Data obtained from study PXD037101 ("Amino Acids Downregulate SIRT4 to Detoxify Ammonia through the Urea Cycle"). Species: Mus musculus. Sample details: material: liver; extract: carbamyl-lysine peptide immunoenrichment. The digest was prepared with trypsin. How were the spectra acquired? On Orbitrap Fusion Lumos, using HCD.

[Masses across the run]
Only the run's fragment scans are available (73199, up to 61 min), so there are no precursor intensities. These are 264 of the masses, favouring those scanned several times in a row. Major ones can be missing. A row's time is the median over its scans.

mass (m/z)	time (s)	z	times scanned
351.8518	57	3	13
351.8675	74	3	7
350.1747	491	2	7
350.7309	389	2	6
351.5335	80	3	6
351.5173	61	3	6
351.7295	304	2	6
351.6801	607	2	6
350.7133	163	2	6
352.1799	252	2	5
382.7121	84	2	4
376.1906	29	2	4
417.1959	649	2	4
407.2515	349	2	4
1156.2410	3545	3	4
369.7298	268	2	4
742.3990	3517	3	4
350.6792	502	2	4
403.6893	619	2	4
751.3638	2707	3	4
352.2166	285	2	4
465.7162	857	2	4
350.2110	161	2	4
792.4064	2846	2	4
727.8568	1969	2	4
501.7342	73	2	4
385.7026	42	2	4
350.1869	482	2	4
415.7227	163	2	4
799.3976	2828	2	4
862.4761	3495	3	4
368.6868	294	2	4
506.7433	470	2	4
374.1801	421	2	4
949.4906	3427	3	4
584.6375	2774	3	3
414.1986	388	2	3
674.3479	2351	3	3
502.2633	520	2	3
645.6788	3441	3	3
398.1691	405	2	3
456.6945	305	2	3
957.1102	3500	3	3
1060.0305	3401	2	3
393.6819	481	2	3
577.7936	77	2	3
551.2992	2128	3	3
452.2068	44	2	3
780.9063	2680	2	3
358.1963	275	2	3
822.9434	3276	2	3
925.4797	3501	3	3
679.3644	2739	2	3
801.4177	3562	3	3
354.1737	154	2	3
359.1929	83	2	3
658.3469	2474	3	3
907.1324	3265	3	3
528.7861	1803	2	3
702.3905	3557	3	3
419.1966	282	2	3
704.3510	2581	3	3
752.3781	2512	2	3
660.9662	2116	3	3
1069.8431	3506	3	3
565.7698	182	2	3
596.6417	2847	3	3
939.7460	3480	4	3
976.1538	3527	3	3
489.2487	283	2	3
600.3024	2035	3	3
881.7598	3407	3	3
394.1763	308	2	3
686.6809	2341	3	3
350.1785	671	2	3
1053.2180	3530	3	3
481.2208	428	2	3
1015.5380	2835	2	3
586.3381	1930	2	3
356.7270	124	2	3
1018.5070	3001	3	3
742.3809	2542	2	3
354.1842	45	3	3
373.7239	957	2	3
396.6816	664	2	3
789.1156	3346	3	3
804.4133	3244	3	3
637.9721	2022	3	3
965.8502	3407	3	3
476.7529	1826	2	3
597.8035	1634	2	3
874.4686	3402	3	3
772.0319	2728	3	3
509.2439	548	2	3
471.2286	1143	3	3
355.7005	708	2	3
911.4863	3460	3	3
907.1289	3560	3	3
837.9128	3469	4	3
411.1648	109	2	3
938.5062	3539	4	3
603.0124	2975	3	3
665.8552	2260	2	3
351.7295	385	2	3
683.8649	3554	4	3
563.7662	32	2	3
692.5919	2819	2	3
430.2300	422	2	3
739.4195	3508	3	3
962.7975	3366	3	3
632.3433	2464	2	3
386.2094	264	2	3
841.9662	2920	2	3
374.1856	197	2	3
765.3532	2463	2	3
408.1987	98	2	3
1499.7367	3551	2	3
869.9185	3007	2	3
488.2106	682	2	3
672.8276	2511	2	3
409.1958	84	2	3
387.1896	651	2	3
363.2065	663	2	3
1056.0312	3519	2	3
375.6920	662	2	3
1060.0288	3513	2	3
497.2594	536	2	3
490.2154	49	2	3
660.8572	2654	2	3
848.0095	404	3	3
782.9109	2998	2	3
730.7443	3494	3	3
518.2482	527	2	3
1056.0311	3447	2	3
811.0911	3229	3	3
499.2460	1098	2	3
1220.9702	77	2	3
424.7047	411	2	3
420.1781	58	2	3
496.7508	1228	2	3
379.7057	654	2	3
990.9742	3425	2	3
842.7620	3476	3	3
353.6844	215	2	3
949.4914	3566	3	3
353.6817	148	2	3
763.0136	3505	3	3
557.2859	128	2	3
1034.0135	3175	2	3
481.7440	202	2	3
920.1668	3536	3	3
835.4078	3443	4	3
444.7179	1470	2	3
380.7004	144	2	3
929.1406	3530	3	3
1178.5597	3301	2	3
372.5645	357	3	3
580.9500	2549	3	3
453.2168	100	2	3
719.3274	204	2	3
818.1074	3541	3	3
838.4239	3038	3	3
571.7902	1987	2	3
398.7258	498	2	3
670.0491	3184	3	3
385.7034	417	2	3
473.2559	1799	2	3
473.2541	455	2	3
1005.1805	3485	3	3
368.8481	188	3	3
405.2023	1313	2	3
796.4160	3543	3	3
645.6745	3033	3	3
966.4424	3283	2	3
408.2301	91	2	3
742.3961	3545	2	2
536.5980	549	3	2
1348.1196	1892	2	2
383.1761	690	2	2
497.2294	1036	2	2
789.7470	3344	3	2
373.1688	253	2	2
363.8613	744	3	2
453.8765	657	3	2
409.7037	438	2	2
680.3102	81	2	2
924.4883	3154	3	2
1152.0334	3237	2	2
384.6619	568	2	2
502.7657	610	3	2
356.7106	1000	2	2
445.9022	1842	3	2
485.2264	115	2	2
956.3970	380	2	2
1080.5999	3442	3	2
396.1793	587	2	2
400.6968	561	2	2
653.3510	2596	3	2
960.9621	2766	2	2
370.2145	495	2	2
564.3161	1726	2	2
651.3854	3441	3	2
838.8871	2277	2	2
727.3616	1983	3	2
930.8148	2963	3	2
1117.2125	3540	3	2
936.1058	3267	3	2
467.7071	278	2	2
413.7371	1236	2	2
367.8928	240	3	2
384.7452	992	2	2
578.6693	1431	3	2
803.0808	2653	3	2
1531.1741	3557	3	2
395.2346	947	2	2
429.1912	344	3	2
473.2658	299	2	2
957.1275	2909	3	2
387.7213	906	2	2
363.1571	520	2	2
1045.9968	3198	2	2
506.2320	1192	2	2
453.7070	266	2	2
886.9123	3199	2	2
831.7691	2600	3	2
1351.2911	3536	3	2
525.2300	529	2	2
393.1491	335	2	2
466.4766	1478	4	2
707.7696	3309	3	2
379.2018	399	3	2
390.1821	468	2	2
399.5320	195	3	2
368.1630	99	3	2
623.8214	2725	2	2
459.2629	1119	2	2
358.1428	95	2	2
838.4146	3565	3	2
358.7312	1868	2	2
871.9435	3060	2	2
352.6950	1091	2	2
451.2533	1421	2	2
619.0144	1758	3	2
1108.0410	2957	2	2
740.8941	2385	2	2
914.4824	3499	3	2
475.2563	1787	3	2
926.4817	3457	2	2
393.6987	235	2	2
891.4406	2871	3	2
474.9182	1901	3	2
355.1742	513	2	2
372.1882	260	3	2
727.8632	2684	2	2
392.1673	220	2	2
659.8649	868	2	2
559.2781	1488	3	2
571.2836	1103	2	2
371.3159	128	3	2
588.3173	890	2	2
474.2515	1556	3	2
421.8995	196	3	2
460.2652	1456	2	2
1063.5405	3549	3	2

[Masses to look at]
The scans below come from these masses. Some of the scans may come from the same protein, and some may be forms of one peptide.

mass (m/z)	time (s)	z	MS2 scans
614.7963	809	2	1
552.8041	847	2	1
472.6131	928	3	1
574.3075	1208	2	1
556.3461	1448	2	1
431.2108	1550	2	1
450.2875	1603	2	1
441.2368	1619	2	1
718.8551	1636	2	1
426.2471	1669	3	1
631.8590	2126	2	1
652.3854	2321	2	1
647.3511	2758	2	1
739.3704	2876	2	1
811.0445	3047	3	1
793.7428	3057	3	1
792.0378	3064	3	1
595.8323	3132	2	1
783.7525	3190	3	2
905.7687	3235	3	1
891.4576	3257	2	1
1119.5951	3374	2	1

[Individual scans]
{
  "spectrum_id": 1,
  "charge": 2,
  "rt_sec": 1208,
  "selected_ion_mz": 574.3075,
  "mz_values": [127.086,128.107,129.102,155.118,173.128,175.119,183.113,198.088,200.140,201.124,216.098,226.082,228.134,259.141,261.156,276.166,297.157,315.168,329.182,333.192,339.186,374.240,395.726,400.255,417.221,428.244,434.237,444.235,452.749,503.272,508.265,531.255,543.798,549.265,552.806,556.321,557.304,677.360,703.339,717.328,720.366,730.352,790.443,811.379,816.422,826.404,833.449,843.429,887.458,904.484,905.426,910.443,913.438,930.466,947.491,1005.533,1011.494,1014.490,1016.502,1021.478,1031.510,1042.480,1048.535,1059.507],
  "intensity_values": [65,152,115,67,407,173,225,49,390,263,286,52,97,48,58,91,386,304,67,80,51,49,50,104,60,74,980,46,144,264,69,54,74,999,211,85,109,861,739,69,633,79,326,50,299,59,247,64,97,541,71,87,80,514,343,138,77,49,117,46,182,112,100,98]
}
Putative IDs:
1. VTNIK(carb)DGTTR (prob. 90%)
Source protein: Argininosuccinate synthase (Ass1, P16460)
Interpreted peaks: 173.128 -> a2; 175.119 -> y1; 183.113 -> b2-H2O; 198.088 -> int TN-H2O; 200.140 -> int NI-CO; 201.124 -> b2; 216.098 -> int TN; 228.134 -> int NI; 259.141 -> y2-NH3; 276.166 -> y2; 297.157 -> b3-H2O; 315.168 -> b3; 329.182 -> int TNI; 400.255 -> a4; 417.221 -> y7²⁺; 428.244 -> b4; 434.237 -> y4; 531.255 -> y5-H2O; 549.265 -> y5; 703.339 -> y6-NH3; 720.366 -> y6; 816.422 -> y7-NH3; 833.449 -> y7; 930.466 -> y8-NH3; 947.491 -> y8; 1031.510 -> y9-NH3; 1048.535 -> y9

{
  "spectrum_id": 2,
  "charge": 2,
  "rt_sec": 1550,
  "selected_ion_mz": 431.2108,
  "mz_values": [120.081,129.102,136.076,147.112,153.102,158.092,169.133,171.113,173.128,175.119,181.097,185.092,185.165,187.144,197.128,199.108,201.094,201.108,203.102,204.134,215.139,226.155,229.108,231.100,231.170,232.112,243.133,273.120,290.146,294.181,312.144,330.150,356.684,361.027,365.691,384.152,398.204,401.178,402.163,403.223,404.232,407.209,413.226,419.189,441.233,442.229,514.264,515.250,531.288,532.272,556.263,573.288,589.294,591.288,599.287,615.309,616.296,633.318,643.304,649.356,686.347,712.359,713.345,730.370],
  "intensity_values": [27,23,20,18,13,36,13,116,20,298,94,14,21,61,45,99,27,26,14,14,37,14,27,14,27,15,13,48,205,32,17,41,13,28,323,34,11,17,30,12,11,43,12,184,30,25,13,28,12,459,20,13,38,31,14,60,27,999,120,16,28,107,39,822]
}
Putative IDs:
1. MPTLEDR (prob. 99%)
Source protein: Cytochrome P450 2F2 (Cyp2f2, P33267)
Interpreted peaks: 158.092 -> y1-NH3; 171.113 -> int PT-CO; 175.119 -> y1; 181.097 -> int PT-H2O; 187.144 -> int TL-CO; 197.128 -> int TL-H2O; 199.108 -> int PT; 201.108 -> a2; 215.139 -> int TL; 243.133 -> int LE; 273.120 -> y2-NH3; 290.146 -> y2; 330.150 -> b3; 356.684 -> y6-H2O²⁺; 365.691 -> y6²⁺; 401.178 -> y3-H2O; 402.163 -> y3-NH3; 419.189 -> y3; 441.233 -> int PTLE; 514.264 -> y4-H2O; 515.250 -> y4-NH3; 532.272 -> y4; 556.263 -> int PTLED; 615.309 -> y5-H2O; 616.296 -> y5-NH3; 633.318 -> y5; 712.359 -> y6-H2O; 713.345 -> y6-NH3; 730.370 -> y6

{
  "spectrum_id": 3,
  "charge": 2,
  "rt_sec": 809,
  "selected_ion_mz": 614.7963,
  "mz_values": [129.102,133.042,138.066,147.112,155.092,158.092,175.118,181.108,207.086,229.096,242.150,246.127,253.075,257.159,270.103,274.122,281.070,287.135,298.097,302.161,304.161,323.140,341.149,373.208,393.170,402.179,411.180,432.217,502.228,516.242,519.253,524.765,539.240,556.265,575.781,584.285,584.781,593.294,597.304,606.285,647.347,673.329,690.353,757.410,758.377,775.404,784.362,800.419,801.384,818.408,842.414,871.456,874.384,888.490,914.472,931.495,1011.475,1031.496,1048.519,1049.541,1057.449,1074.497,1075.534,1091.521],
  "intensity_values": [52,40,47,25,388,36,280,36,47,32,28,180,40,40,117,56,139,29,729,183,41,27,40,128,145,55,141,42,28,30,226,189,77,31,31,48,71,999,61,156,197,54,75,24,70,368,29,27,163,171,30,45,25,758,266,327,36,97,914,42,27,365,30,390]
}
Putative IDs:
1. HC(cam)IQK(carb)SQER (prob. 90%)
Source protein: Argininosuccinate synthase (Ass1, P16460)
Interpreted peaks: 133.042 -> immonium C(cam); 158.092 -> y1-NH3; 175.118 -> y1; 242.150 -> int IQ; 246.127 -> int C(cam)I-CO; 270.103 -> a2; 274.122 -> int C(cam)I; 287.135 -> y2-NH3; 298.097 -> b2; 304.161 -> y2; 393.170 -> b3-H2O; 402.179 -> int C(cam)IQ; 411.180 -> b3; 432.217 -> y3; 502.228 -> y4-NH3; 516.242 -> int K(carb)SQE; 519.253 -> y4; 539.240 -> b4; 606.285 -> precursor-NH3²⁺; 673.329 -> y5-NH3; 690.353 -> y5; 801.384 -> y6-NH3; 818.408 -> y6; 914.472 -> y7-NH3; 931.495 -> y7; 1074.497 -> y8-NH3; 1091.521 -> y8

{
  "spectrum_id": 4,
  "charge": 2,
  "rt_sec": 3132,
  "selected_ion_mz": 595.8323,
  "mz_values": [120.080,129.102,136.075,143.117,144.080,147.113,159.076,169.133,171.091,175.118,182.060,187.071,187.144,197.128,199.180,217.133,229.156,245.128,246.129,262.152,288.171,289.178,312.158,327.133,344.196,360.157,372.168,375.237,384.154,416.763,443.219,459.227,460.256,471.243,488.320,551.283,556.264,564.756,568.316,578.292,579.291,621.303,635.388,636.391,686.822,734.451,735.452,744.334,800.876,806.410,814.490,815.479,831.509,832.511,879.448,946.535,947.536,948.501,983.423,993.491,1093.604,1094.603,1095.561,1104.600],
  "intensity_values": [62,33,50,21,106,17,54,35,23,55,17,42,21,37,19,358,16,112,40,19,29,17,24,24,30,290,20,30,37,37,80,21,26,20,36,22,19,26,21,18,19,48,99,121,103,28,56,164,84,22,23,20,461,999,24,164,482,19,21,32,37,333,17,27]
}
Putative IDs:
1. PFDPVFILSR (prob. 99%)
Source protein: Cytochrome P450 2F2 (Cyp2f2, P33267)
Interpreted peaks: 120.080 -> immonium F; 175.118 -> y1; 217.133 -> a2; 245.128 -> b2; 246.129 -> b2 M+1; 262.152 -> y2; 312.158 -> int DPV; 344.196 -> int PVF; 360.157 -> b3; 375.237 -> y3; 459.227 -> int FDPV; 488.320 -> y4; 635.388 -> y5; 734.451 -> y6; 814.490 -> y7-NH3; 831.509 -> y7; 946.535 -> y8; 1093.604 -> y9

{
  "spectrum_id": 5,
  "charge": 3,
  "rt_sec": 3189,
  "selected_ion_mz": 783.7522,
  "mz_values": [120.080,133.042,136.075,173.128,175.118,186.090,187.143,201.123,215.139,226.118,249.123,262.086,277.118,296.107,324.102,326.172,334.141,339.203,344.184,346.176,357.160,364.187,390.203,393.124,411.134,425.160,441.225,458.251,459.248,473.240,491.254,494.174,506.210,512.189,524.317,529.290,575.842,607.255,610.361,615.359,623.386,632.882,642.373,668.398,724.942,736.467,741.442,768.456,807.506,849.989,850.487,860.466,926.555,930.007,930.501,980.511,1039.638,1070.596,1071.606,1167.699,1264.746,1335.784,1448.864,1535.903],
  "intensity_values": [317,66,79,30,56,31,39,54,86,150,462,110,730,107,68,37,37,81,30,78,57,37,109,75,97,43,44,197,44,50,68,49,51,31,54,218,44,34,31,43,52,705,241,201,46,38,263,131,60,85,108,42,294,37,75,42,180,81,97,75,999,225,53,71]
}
Putative IDs:
1. FELTC(cam)YSLAPQIK(cam)VIAPWR (prob. 90%)
Source protein: Argininosuccinate synthase (Ass1, P16460)
Interpreted peaks: 120.080 -> immonium F; 133.042 -> immonium C(cam); 136.075 -> immonium Y; 173.128 -> int SL-CO; 175.118 -> y1; 187.143 -> int LT-CO; 201.123 -> int SL; 215.139 -> int LT; 226.118 -> int PQ; 249.123 -> a2; 262.086 -> int TC(cam); 277.118 -> b2; 296.107 -> int C(cam)Y-CO; 324.102 -> int C(cam)Y; 326.172 -> int ELT-H2O; 339.203 -> int PQI; 344.184 -> int ELT; 346.176 -> int YSL-H2O; 364.187 -> int YSL; 390.203 -> b3; 393.124 -> int C(cam)YS-H2O; 411.134 -> int C(cam)YS; 441.225 -> y3-NH3; 458.251 -> y3; 473.240 -> b4-H2O; 491.254 -> b4; 524.317 -> int PQIK(cam); 529.290 -> y4; 575.842 -> y9-NH3²⁺; 623.386 -> int PQIK(cam)V; 632.882 -> y10²⁺; 642.373 -> y5; 668.398 -> y11²⁺; 724.942 -> y12²⁺; 736.467 -> int PQIK(cam)VI; 741.442 -> y6; 768.456 -> y13²⁺; 849.989 -> y14²⁺; 850.487 -> y14²⁺ M+1; 926.555 -> y7; 930.007 -> y15²⁺; 930.501 -> y15²⁺ M+1; 980.511 -> y16²⁺; 1039.638 -> y8; 1167.699 -> y9; 1264.746 -> y10; 1335.784 -> y11; 1448.864 -> y12; 1535.903 -> y13

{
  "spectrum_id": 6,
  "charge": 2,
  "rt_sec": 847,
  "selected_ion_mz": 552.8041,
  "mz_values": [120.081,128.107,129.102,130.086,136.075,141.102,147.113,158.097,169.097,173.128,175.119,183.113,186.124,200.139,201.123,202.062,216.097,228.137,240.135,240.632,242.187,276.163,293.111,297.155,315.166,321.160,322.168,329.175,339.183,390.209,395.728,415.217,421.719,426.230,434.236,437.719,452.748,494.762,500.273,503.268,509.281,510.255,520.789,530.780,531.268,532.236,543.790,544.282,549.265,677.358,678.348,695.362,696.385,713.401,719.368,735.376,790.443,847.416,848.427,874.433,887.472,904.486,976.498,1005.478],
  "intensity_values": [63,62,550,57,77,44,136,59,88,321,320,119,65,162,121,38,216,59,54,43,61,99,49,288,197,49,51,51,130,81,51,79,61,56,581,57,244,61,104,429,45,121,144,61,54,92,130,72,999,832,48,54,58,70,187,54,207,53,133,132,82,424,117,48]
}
Relative to scan 1, the neutral mass is about 43.01 Da lighter. Recurring here: scan 1's b2, b3, y1, y2, y4 and y5. Moved by the same mass, divided by the ion's charge: that scan's y6 to 677.358, y7 to 790.443, y7²⁺ to 395.728, y8 to 904.486.
Putative IDs:
1. VTNIKDGTTR (prob. 99%)
Source protein: Argininosuccinate synthase (Ass1, P16460)
Interpreted peaks: 173.128 -> a2; 175.119 -> y1; 183.113 -> b2-H2O; 201.123 -> b2; 216.097 -> int TN; 242.187 -> int IK; 276.163 -> y2; 297.155 -> b3-H2O; 315.166 -> b3; 339.183 -> y6²⁺; 395.728 -> y7²⁺; 434.236 -> y4; 452.748 -> y8²⁺; 494.762 -> y9-NH3²⁺; 503.268 -> y9²⁺; 532.236 -> y5-NH3; 549.265 -> y5; 677.358 -> y6; 790.443 -> y7; 904.486 -> y8

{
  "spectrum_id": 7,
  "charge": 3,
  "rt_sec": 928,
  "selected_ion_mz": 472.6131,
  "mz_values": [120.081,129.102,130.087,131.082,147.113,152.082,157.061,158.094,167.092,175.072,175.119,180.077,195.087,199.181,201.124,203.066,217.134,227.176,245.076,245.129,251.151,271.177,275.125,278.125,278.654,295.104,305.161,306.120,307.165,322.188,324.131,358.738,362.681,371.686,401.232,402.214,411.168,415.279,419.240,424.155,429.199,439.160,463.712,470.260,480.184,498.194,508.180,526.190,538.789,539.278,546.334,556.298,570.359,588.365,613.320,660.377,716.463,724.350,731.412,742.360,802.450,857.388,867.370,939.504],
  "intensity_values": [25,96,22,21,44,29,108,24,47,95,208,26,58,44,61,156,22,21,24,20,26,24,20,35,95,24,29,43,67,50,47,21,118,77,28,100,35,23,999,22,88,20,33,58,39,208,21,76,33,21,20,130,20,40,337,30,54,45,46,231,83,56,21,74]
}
Putative IDs:
1. ILLHHAANSVK(cam)R (prob. 40%)
Source protein: Succinate-semialdehyde dehydrogenase, mitochondrial (Aldh5a1, Q8BWF0), if the peptide is right
Interpreted peaks: 158.094 -> y1-NH3; 175.119 -> y1; 199.181 -> a2; 227.176 -> b2; 470.260 -> y8²⁺; 538.789 -> y9²⁺; 546.334 -> y4; 660.377 -> y5; 731.412 -> y6; 802.450 -> y7; 939.504 -> y8

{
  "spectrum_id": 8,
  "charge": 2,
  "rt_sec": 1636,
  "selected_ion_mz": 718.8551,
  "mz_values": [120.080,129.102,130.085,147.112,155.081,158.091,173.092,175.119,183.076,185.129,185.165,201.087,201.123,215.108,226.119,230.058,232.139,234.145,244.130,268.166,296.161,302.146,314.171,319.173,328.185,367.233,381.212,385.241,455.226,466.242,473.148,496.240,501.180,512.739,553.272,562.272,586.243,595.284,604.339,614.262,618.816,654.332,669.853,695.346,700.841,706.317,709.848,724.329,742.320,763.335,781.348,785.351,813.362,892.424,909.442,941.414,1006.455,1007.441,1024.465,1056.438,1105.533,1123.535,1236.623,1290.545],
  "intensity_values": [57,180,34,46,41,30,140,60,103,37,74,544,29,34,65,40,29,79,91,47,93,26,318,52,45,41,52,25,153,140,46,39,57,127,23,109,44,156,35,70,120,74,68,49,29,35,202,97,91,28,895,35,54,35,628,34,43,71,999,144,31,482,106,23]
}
Putative IDs:
1. EALVDKGEEFSGR (prob. 99%)
Source protein: Cytochrome P450 2F2 (Cyp2f2, P33267)
Interpreted peaks: 120.080 -> immonium F; 158.091 -> y1-NH3; 173.092 -> a2; 175.119 -> y1; 183.076 -> b2-H2O; 185.129 -> int AL; 201.087 -> b2; 232.139 -> y2; 244.130 -> int DK; 296.161 -> b3-H2O; 302.146 -> y3-NH3; 314.171 -> b3; 319.173 -> y3; 328.185 -> int LVD; 455.226 -> y8²⁺; 466.242 -> y4; 512.739 -> y9²⁺; 553.272 -> y10-H2O²⁺; 562.272 -> y10²⁺; 595.284 -> y5; 618.816 -> y11²⁺; 654.332 -> y12²⁺; 706.317 -> y6-H2O; 709.848 -> precursor-H2O²⁺; 724.329 -> y6; 763.335 -> y7-H2O; 781.348 -> y7; 892.424 -> y8-NH3; 909.442 -> y8; 1006.455 -> y9-H2O; 1007.441 -> y9-NH3; 1024.465 -> y9; 1105.533 -> y10-H2O; 1123.535 -> y10; 1236.623 -> y11

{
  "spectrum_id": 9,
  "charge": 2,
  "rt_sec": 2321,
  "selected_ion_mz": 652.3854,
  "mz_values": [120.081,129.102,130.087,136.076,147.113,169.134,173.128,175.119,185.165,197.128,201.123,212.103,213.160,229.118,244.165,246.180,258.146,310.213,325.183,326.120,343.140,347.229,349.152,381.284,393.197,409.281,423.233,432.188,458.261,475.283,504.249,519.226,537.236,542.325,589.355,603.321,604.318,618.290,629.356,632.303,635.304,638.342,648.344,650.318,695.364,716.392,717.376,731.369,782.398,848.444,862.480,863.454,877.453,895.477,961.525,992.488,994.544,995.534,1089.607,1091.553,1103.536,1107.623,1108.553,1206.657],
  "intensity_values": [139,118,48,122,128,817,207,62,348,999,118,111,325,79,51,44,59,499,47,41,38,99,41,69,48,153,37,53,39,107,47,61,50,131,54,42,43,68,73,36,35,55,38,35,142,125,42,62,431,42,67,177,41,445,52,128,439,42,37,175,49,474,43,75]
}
Putative IDs:
1. PVIVLSGYQTVK (prob. 99%)
Source protein: Cytochrome P450 2F2 (Cyp2f2, P33267)
Interpreted peaks: 129.102 -> y1-H2O; 130.087 -> y1-NH3; 136.076 -> immonium Y; 147.113 -> y1; 169.134 -> a2; 173.128 -> int LS-CO; 185.165 -> int VI-CO; 197.128 -> b2; 201.123 -> int LS; 213.160 -> int VI; 246.180 -> y2; 310.213 -> b3; 347.229 -> y3; 381.284 -> a4; 409.281 -> b4; 458.261 -> y4-NH3; 475.283 -> y4; 638.342 -> y5; 695.364 -> y6; 782.398 -> y7; 877.453 -> y8-H2O; 895.477 -> y8; 994.544 -> y9; 1089.607 -> y10-H2O; 1107.623 -> y10

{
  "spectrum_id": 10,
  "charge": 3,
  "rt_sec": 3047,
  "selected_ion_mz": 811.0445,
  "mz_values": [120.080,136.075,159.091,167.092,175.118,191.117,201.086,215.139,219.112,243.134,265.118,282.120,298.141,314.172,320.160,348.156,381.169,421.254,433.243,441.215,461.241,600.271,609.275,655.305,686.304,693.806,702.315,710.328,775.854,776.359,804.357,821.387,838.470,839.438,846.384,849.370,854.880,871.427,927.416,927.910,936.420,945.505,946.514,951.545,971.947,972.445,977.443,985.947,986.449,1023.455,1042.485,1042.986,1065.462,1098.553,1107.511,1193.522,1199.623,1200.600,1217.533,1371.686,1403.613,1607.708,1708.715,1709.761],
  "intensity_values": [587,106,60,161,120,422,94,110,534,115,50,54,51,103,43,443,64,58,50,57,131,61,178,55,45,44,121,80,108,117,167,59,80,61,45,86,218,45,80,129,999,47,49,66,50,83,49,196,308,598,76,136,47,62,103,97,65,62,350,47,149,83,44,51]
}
Putative IDs:
1. FAELVYTGFWH(cam)SPEC(cam)EFVR (prob. 90%)
Source protein: Argininosuccinate synthase (Ass1, P16460)
Interpreted peaks: 120.080 -> immonium F; 136.075 -> immonium Y; 159.091 -> immonium W; 175.118 -> y1; 191.117 -> a2; 201.086 -> int AE; 215.139 -> int EL-CO; 219.112 -> b2; 243.134 -> int EL; 265.118 -> int YT; 282.120 -> int H(cam)S; 314.172 -> int AEL; 320.160 -> a3; 348.156 -> b3; 381.169 -> int WH(cam); 421.254 -> y3; 433.243 -> a4; 461.241 -> b4; 600.271 -> y9-H2O²⁺; 609.275 -> y9²⁺; 693.806 -> y10-NH3²⁺; 702.315 -> y10²⁺; 710.328 -> y5; 775.854 -> y11²⁺; 776.359 -> y11²⁺ M+1; 804.357 -> y12²⁺; 854.880 -> y13²⁺; 927.416 -> y14-H2O²⁺; 927.910 -> y14-NH3²⁺; 936.420 -> y7; 977.443 -> y15-NH3²⁺; 985.947 -> y15²⁺; 986.449 -> y15²⁺ M+1; 1023.455 -> y8; 1042.485 -> y16²⁺; 1042.986 -> y16²⁺ M+1; 1217.533 -> y9; 1403.613 -> y10; 1607.708 -> y12

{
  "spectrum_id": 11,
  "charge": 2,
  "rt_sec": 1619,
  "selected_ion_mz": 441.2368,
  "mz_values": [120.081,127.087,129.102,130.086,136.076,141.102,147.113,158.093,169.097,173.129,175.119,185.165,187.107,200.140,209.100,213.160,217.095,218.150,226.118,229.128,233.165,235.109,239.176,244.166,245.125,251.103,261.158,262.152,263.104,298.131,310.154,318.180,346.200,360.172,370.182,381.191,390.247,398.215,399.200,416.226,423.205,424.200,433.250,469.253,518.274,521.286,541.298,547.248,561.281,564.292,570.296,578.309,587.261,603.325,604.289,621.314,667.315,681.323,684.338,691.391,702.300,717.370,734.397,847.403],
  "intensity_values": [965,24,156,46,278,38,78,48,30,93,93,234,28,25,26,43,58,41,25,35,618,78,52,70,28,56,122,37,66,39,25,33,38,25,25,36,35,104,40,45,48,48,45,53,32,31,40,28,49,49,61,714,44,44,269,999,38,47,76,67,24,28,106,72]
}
Putative IDs:
1. FIGMK(carb)SR (prob. 90%)
Source protein: Argininosuccinate synthase (Ass1, P16460)
Interpreted peaks: 120.081 -> immonium F; 158.093 -> y1-NH3; 175.119 -> y1; 233.165 -> a2; 245.125 -> y2-NH3; 261.158 -> b2; 262.152 -> y2; 318.180 -> b3; 360.172 -> int GMK(carb); 416.226 -> y3-NH3; 433.250 -> y3; 564.292 -> y4; 604.289 -> y5-NH3; 621.314 -> y5; 717.370 -> y6-NH3; 734.397 -> y6

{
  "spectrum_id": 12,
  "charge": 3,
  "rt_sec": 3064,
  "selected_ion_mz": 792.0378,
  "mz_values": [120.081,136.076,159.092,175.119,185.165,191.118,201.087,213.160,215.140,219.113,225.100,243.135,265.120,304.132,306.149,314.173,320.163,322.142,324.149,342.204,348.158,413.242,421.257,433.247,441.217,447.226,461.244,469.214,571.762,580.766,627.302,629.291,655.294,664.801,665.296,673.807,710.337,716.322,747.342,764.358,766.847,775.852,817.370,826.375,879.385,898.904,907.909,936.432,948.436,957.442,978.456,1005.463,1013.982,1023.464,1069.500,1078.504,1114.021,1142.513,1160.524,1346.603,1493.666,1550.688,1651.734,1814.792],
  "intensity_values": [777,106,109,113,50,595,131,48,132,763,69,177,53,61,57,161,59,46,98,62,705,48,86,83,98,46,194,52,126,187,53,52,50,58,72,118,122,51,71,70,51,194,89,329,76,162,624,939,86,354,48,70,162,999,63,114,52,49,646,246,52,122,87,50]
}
Against scan 10, this peptide measures about 57.02 Da lighter. Recurring here: that scan's b2, b3, b4, y1, y3, y5, y7 and y8. Moved by the same mass, divided by the ion's charge: scan 10's y9 to 1160.524, y9²⁺ to 580.766, y10 to 1346.603, y10²⁺ to 673.807, y11²⁺ to 747.342.
Putative IDs:
1. FAELVYTGFWHSPEC(cam)EFVR (prob. 99%)
Source protein: Argininosuccinate synthase (Ass1, P16460)
Interpreted peaks: 120.081 -> immonium F; 136.076 -> immonium Y; 159.092 -> immonium W; 175.119 -> y1; 185.165 -> int LV-CO; 191.118 -> a2; 201.087 -> int AE; 213.160 -> int LV; 215.140 -> int EL-CO; 219.113 -> b2; 225.100 -> int HS; 243.135 -> int EL; 265.120 -> int YT; 304.132 -> int YTG-H2O; 306.149 -> int TGF; 314.173 -> int AEL; 320.163 -> a3; 322.142 -> int YTG; 324.149 -> int WH; 342.204 -> int ELV; 348.158 -> b3; 413.242 -> int AELV; 421.257 -> y3; 433.247 -> a4; 461.244 -> b4; 469.214 -> int YTGF; 571.762 -> y9-H2O²⁺; 580.766 -> y9²⁺; 664.801 -> y10-H2O²⁺; 665.296 -> y10-NH3²⁺; 673.807 -> y10²⁺; 710.337 -> y5; 747.342 -> y11²⁺; 766.847 -> y12-H2O²⁺; 775.852 -> y12²⁺; 817.370 -> y13-H2O²⁺; 826.375 -> y13²⁺; 898.904 -> y14-H2O²⁺; 907.909 -> y14²⁺; 936.432 -> y7; 948.436 -> y15-H2O²⁺; 957.442 -> y15²⁺; 1005.463 -> y8-H2O; 1013.982 -> y16²⁺; 1023.464 -> y8; 1069.500 -> y17-H2O²⁺; 1078.504 -> y17²⁺; 1114.021 -> y18²⁺; 1142.513 -> y9-H2O; 1160.524 -> y9; 1346.603 -> y10; 1493.666 -> y11; 1550.688 -> y12; 1651.734 -> y13; 1814.792 -> y14

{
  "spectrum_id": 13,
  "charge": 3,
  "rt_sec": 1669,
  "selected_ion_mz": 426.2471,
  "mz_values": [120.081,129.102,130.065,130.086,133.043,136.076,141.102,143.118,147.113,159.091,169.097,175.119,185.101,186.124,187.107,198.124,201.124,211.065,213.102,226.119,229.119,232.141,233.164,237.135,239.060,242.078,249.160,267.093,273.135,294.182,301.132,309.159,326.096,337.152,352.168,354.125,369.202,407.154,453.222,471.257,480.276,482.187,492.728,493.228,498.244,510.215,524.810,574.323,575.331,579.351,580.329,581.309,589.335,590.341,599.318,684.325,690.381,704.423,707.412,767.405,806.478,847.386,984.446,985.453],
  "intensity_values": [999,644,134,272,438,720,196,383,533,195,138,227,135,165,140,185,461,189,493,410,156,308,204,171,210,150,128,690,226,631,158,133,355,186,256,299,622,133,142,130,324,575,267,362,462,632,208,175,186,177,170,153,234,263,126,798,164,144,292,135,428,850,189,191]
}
Putative IDs:
1. VEGK(cam)VQVSVFK (prob. 75%)
Source protein: Argininosuccinate synthase (Ass1, P16460), if the peptide is right
Interpreted peaks: 120.081 -> immonium F; 129.102 -> y1-H2O; 130.086 -> y1-NH3; 147.113 -> y1; 201.124 -> a2; 229.119 -> b2; 294.182 -> y2; 471.257 -> b4; 480.276 -> y4; 524.810 -> y9²⁺; 579.351 -> y5; 580.329 -> y10-H2O²⁺; 589.335 -> y10²⁺; 690.381 -> y6-NH3; 707.412 -> y6; 806.478 -> y7

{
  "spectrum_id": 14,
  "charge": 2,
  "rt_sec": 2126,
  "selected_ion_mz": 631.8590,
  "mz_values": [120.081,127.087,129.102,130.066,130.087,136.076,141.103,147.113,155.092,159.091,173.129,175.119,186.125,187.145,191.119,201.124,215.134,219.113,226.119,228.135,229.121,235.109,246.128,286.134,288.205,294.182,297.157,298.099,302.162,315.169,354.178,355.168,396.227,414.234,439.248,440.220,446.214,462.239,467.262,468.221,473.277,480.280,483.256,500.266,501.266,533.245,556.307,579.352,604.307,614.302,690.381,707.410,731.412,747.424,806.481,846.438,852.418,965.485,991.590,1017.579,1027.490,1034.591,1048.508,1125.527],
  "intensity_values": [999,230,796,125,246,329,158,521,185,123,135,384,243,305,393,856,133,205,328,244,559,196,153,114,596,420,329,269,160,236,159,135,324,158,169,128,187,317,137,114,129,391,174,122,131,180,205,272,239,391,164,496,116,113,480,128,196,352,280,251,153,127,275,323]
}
Putative IDs:
1. VEGK(carb)VQVSVFK (prob. 90%)
Source protein: Argininosuccinate synthase (Ass1, P16460)
Interpreted peaks: 120.081 -> immonium F; 129.102 -> y1-H2O; 130.087 -> y1-NH3; 147.113 -> y1; 201.124 -> a2; 229.121 -> b2; 294.182 -> y2; 297.157 -> int QVS-H2O; 315.169 -> int QVS; 414.234 -> int VQVS; 440.220 -> b4-NH3; 480.280 -> y4; 556.307 -> b5; 579.352 -> y5; 690.381 -> y6-NH3; 707.410 -> y6; 806.481 -> y7; 1017.579 -> y9-NH3; 1034.591 -> y9

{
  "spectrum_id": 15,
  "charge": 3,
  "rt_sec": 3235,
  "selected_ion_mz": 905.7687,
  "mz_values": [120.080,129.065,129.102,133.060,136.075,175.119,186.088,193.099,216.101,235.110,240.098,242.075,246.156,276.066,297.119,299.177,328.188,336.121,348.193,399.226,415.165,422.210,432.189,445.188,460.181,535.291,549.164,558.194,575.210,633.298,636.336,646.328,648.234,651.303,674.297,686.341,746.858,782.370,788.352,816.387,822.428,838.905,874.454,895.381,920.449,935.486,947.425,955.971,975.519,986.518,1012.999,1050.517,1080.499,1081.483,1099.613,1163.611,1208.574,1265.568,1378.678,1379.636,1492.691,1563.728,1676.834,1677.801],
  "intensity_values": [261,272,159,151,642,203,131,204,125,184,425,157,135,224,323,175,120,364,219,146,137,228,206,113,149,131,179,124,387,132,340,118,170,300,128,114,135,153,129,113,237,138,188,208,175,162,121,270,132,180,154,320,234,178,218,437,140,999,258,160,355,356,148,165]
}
Putative IDs:
1. EQGYDVIAYLANIGQK(cam)EDFEEAR (prob. 90%)
Source protein: Argininosuccinate synthase (Ass1, P16460)
Interpreted peaks: 120.080 -> immonium F; 136.075 -> immonium Y; 175.119 -> y1; 186.088 -> int QG; 235.110 -> int AY; 240.098 -> b2-H2O; 246.156 -> y2; 297.119 -> b3-H2O; 328.188 -> int DVI; 336.121 -> int GYD; 348.193 -> int IAY; 399.226 -> int DVIA; 460.181 -> b4-H2O; 575.210 -> b5-H2O; 633.298 -> y10²⁺; 651.303 -> y5; 746.858 -> y12²⁺; 782.370 -> y13²⁺; 788.352 -> b7-NH3; 838.905 -> y14²⁺; 895.381 -> y7; 920.449 -> y15²⁺; 955.971 -> y16²⁺; 1080.499 -> y8; 1208.574 -> y9; 1265.568 -> y10; 1378.678 -> y11; 1492.691 -> y12; 1563.728 -> y13; 1676.834 -> y14

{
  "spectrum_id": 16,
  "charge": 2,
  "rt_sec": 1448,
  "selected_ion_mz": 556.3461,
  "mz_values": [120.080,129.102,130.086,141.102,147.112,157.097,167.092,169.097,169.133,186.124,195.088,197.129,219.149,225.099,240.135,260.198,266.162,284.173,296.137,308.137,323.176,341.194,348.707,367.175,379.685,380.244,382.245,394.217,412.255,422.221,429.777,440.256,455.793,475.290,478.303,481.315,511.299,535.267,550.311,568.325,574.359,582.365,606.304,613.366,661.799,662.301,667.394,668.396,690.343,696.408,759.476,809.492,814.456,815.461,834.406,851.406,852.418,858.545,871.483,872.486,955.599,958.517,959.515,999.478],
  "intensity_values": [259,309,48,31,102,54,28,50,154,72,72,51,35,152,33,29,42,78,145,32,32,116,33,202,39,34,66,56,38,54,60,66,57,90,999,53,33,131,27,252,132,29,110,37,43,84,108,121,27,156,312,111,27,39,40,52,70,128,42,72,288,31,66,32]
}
Putative IDs:
1. GVPVK(cam)VTNIK (prob. 75%)
Source protein: Argininosuccinate synthase (Ass1, P16460), if the peptide is right
Interpreted peaks: 129.102 -> a2; 130.086 -> y1-NH3; 147.112 -> y1; 157.097 -> b2; 169.133 -> int VP-CO; 197.129 -> int VP; 260.198 -> y2; 380.244 -> y6²⁺; 382.245 -> int PVK(cam); 429.777 -> y7²⁺; 475.290 -> y4; 478.303 -> y8²⁺; 481.315 -> int VPVK(cam); 574.359 -> y5; 582.365 -> int PVK(cam)VT; 696.408 -> int PVK(cam)VTN; 759.476 -> y6; 858.545 -> y7; 955.599 -> y8

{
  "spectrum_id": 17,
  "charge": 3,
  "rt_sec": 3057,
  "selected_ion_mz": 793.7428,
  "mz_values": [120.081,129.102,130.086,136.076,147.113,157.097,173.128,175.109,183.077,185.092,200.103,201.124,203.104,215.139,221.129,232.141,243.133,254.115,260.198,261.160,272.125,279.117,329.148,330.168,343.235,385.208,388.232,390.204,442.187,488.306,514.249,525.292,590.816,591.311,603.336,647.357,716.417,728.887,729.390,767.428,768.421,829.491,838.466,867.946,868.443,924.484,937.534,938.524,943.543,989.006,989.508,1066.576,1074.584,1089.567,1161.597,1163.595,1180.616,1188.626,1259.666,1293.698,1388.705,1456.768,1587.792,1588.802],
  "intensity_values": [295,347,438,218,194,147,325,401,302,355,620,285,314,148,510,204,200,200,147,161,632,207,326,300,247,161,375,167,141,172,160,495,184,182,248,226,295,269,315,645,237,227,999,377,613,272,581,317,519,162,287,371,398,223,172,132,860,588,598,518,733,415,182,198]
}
Putative IDs:
1. TTSLELFMYLNEVAGK(cam)HGVGR (prob. 75%)
Source protein: Argininosuccinate synthase (Ass1, P16460), if the peptide is right
Interpreted peaks: 120.081 -> immonium F; 129.102 -> int GV-CO; 136.076 -> immonium Y; 157.097 -> int GV; 173.128 -> int SL-CO; 175.109 -> a2; 185.092 -> b2-H2O; 201.124 -> int SL; 203.104 -> b2; 215.139 -> int LE-CO; 232.141 -> y2; 243.133 -> int LE; 261.160 -> int LF; 272.125 -> b3-H2O; 279.117 -> int FM; 330.168 -> int SLE; 385.208 -> b4-H2O; 388.232 -> y4; 390.204 -> int ELF; 514.249 -> b5-H2O; 525.292 -> y5; 590.816 -> y11²⁺; 647.357 -> y12²⁺; 728.887 -> y13²⁺; 729.390 -> y13²⁺ M+1; 767.428 -> y7; 838.466 -> y8; 867.946 -> y15²⁺; 868.443 -> y15²⁺ M+1; 924.484 -> y16²⁺; 937.534 -> y9; 989.006 -> y17²⁺; 989.508 -> y17²⁺ M+1; 1066.576 -> y10; 1163.595 -> y11-NH3; 1180.616 -> y11; 1293.698 -> y12; 1456.768 -> y13; 1587.792 -> y14; 1588.802 -> y14 M+1

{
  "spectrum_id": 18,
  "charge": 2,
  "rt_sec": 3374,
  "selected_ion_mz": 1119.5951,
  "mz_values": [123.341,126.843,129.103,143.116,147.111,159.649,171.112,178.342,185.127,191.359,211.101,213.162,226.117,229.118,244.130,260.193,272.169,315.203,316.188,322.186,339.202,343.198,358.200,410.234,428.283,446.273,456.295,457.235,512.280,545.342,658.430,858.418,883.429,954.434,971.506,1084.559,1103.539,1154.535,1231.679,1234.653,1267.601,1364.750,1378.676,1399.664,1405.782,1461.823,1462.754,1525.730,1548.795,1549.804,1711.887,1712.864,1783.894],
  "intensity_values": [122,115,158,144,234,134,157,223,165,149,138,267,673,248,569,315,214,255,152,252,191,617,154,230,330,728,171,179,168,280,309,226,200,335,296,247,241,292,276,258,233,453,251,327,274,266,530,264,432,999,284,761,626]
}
Putative IDs:
1. GSVVLAYSGGLDTSC(cam)ILVWLK (prob. 99%)
Source protein: Argininosuccinate synthase (Ass1, P16460)
Interpreted peaks: 129.103 -> y1-H2O; 147.111 -> y1; 226.117 -> b3-H2O; 244.130 -> b3; 260.193 -> y2; 315.203 -> a4; 343.198 -> b4; 446.273 -> y3; 545.342 -> y4; 658.430 -> y5; 883.429 -> y16-NH3²⁺; 1234.653 -> y10; 1548.795 -> y14; 1711.887 -> y15

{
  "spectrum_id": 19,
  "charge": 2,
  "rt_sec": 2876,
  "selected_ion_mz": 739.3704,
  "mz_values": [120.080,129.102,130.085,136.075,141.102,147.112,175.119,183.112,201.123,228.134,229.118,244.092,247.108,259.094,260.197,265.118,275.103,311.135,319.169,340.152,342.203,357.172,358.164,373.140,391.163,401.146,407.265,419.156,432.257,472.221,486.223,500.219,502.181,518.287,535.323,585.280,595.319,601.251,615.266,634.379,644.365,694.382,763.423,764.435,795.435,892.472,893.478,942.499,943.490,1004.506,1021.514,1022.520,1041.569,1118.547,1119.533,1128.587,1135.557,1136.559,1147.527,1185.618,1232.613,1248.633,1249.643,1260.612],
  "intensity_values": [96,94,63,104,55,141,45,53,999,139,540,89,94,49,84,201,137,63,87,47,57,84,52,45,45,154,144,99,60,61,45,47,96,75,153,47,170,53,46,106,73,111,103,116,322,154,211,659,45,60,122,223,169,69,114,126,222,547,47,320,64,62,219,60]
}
Putative IDs:
1. EYGSVFTVYLGSR (prob. 99%)
Source protein: Cytochrome P450 2F2 (Cyp2f2, P33267)
Interpreted peaks: 120.080 -> immonium F; 136.075 -> immonium Y; 175.119 -> y1; 265.118 -> a2; 275.103 -> b2-H2O; 319.169 -> y3; 419.156 -> b4-H2O; 432.257 -> y4; 595.319 -> y5; 694.382 -> y6; 795.435 -> y7; 942.499 -> y8; 1041.569 -> y9; 1128.587 -> y10; 1185.618 -> y11

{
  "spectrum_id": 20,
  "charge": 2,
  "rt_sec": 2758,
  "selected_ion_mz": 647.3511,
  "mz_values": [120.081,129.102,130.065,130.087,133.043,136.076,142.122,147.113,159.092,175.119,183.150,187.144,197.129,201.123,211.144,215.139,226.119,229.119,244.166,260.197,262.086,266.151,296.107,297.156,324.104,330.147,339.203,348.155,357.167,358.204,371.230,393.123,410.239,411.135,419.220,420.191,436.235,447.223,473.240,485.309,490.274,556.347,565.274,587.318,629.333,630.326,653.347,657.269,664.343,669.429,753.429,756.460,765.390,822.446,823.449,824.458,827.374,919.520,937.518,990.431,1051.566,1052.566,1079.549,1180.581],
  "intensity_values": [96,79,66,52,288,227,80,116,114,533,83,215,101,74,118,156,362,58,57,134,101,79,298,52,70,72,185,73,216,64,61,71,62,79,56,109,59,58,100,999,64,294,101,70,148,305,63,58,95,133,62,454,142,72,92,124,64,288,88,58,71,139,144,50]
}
Putative IDs:
1. LTC(cam)YSLAPQIK (prob. 90%)
Source protein: Argininosuccinate synthase (Ass1, P16460)
Interpreted peaks: 129.102 -> y1-H2O; 130.087 -> y1-NH3; 133.043 -> immonium C(cam); 136.076 -> immonium Y; 147.113 -> y1; 187.144 -> a2; 197.129 -> b2-H2O; 215.139 -> b2; 260.197 -> y2; 297.156 -> int APQ; 339.203 -> int PQI; 371.230 -> y3-NH3; 393.123 -> int C(cam)YS-H2O; 410.239 -> int LAPQ; 411.135 -> int C(cam)YS; 485.309 -> y4; 556.347 -> y5; 669.429 -> y6; 756.460 -> y7; 919.520 -> y8; 1079.549 -> y9

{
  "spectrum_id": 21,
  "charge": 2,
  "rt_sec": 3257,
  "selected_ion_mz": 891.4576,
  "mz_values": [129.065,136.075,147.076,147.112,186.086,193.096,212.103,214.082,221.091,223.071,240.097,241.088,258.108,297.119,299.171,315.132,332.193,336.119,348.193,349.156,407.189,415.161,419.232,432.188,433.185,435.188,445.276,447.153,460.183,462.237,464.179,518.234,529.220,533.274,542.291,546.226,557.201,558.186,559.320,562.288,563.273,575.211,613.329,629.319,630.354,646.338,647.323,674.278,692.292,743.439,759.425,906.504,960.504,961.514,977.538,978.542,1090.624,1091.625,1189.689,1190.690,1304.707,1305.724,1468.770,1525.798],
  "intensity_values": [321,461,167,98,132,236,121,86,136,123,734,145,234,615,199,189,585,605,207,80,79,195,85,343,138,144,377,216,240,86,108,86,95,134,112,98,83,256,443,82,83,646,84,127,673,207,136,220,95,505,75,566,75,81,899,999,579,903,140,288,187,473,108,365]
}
Compared with scan 15, this peptide measures about 933.38 Da lighter. Shifted by that mass: that scan's y8 to 147.112 (y1 here), y10 to 332.193 (y3 here), y12 to 559.320 (y5 here), y13 to 630.354 (y6 here), y14 to 743.439 (y7 here).
Putative IDs:
1. EQGYDVIAYLANIGQK (prob. 99%)
Source protein: Argininosuccinate synthase (Ass1, P16460)
Interpreted peaks: 136.075 -> immonium Y; 147.112 -> y1; 186.086 -> int QG; 193.096 -> int GY-CO; 221.091 -> int GY; 240.097 -> b2-H2O; 258.108 -> b2; 297.119 -> b3-H2O; 299.171 -> int LAN; 315.132 -> b3; 332.193 -> y3; 336.119 -> int GYD; 348.193 -> int IAY; 435.188 -> int GYDV; 445.276 -> y4; 460.183 -> b4-H2O; 462.237 -> int YLAN; 464.179 -> int QGYD; 542.291 -> y5-NH3; 559.320 -> y5; 575.211 -> b5-H2O; 613.329 -> y6-NH3; 630.354 -> y6; 674.278 -> b6-H2O; 692.292 -> b6; 743.439 -> y7; 906.504 -> y8; 960.504 -> y9-NH3; 961.514 -> y9-NH3 M+1; 977.538 -> y9; 978.542 -> y9 M+1; 1090.624 -> y10; 1189.689 -> y11; 1304.707 -> y12

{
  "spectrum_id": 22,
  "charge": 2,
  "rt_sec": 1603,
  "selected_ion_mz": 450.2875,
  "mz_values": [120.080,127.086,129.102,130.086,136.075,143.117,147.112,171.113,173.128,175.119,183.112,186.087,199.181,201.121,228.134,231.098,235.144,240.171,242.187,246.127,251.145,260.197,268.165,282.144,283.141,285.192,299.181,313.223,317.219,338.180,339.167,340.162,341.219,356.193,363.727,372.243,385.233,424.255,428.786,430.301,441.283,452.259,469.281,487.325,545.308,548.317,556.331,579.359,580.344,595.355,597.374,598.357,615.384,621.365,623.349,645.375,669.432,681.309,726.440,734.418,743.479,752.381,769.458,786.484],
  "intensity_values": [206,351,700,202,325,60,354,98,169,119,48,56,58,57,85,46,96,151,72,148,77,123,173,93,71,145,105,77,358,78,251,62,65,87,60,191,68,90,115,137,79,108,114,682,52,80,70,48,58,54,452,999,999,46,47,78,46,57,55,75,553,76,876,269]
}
Putative IDs:
1. (carb)-IKQGLGLK (prob. 60%)
2. IK(carb)QGLGLK (prob. 30%)
Source protein: Argininosuccinate synthase (Ass1, P16460)
Interpreted peaks, assuming the first: 129.102 -> a1; 130.086 -> y1-NH3; 143.117 -> int GL-CO; 147.112 -> y1; 171.113 -> int GL; 186.087 -> int QG; 228.134 -> int GLG; 242.187 -> y2-H2O; 260.197 -> y2; 268.165 -> b2-NH3; 285.192 -> b2; 317.219 -> y3; 341.219 -> int GLGL; 356.193 -> int QGLG; 363.727 -> y7-NH3²⁺; 372.243 -> y7²⁺; 430.301 -> y4; 441.283 -> precursor-H2O²⁺; 452.259 -> b4-H2O; 487.325 -> y5; 598.357 -> y6-NH3; 615.384 -> y6; 623.349 -> b6-NH3; 743.479 -> y7

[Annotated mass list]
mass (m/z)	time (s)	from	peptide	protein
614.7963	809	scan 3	HC(cam)IQK(carb)SQER	Ass1
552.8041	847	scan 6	VTNIKDGTTR	Ass1
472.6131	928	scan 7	ILLHHAANSVK(cam)R (only a guess)	Aldh5a1, if the peptide is right
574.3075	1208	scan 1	VTNIK(carb)DGTTR	Ass1
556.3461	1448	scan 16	GVPVK(cam)VTNIK (uncertain)	Ass1, if the peptide is right
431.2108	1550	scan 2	MPTLEDR	Cyp2f2
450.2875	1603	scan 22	(carb)-IKQGLGLK (site uncertain)	Ass1
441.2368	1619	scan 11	FIGMK(carb)SR	Ass1
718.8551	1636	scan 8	EALVDKGEEFSGR	Cyp2f2
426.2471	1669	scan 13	VEGK(cam)VQVSVFK (uncertain)	Ass1, if the peptide is right
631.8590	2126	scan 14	VEGK(carb)VQVSVFK	Ass1
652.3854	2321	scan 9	PVIVLSGYQTVK	Cyp2f2
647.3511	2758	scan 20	LTC(cam)YSLAPQIK	Ass1
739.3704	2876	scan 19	EYGSVFTVYLGSR	Cyp2f2
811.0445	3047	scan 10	FAELVYTGFWH(cam)SPEC(cam)EFVR	Ass1
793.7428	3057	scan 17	TTSLELFMYLNEVAGK(cam)HGVGR (uncertain)	Ass1, if the peptide is right
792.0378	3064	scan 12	FAELVYTGFWHSPEC(cam)EFVR	Ass1
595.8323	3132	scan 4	PFDPVFILSR	Cyp2f2
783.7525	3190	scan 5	FELTC(cam)YSLAPQIK(cam)VIAPWR	Ass1
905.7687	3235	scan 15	EQGYDVIAYLANIGQK(cam)EDFEEAR	Ass1
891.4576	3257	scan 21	EQGYDVIAYLANIGQK	Ass1
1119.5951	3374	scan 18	GSVVLAYSGGLDTSC(cam)ILVWLK	Ass1

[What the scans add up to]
- Scans 1, 3, 5, 6, 10, 11, 12, 14, 15, 18, 20, 21 and 22: 11 peptides of Argininosuccinate synthase (Ass1, P16460). These scans cover residues 5-48, 128-146, 235-244, 273-279 and 309-355 of its 412 residues. Scans 13, 16 and 17 may belong here too.
- Scans 2, 4, 8, 9 and 19: 5 peptides of Cytochrome P450 2F2 (Cyp2f2, P33267). These scans cover residues 61-98, 164-173 and 337-343 of its 491 residues.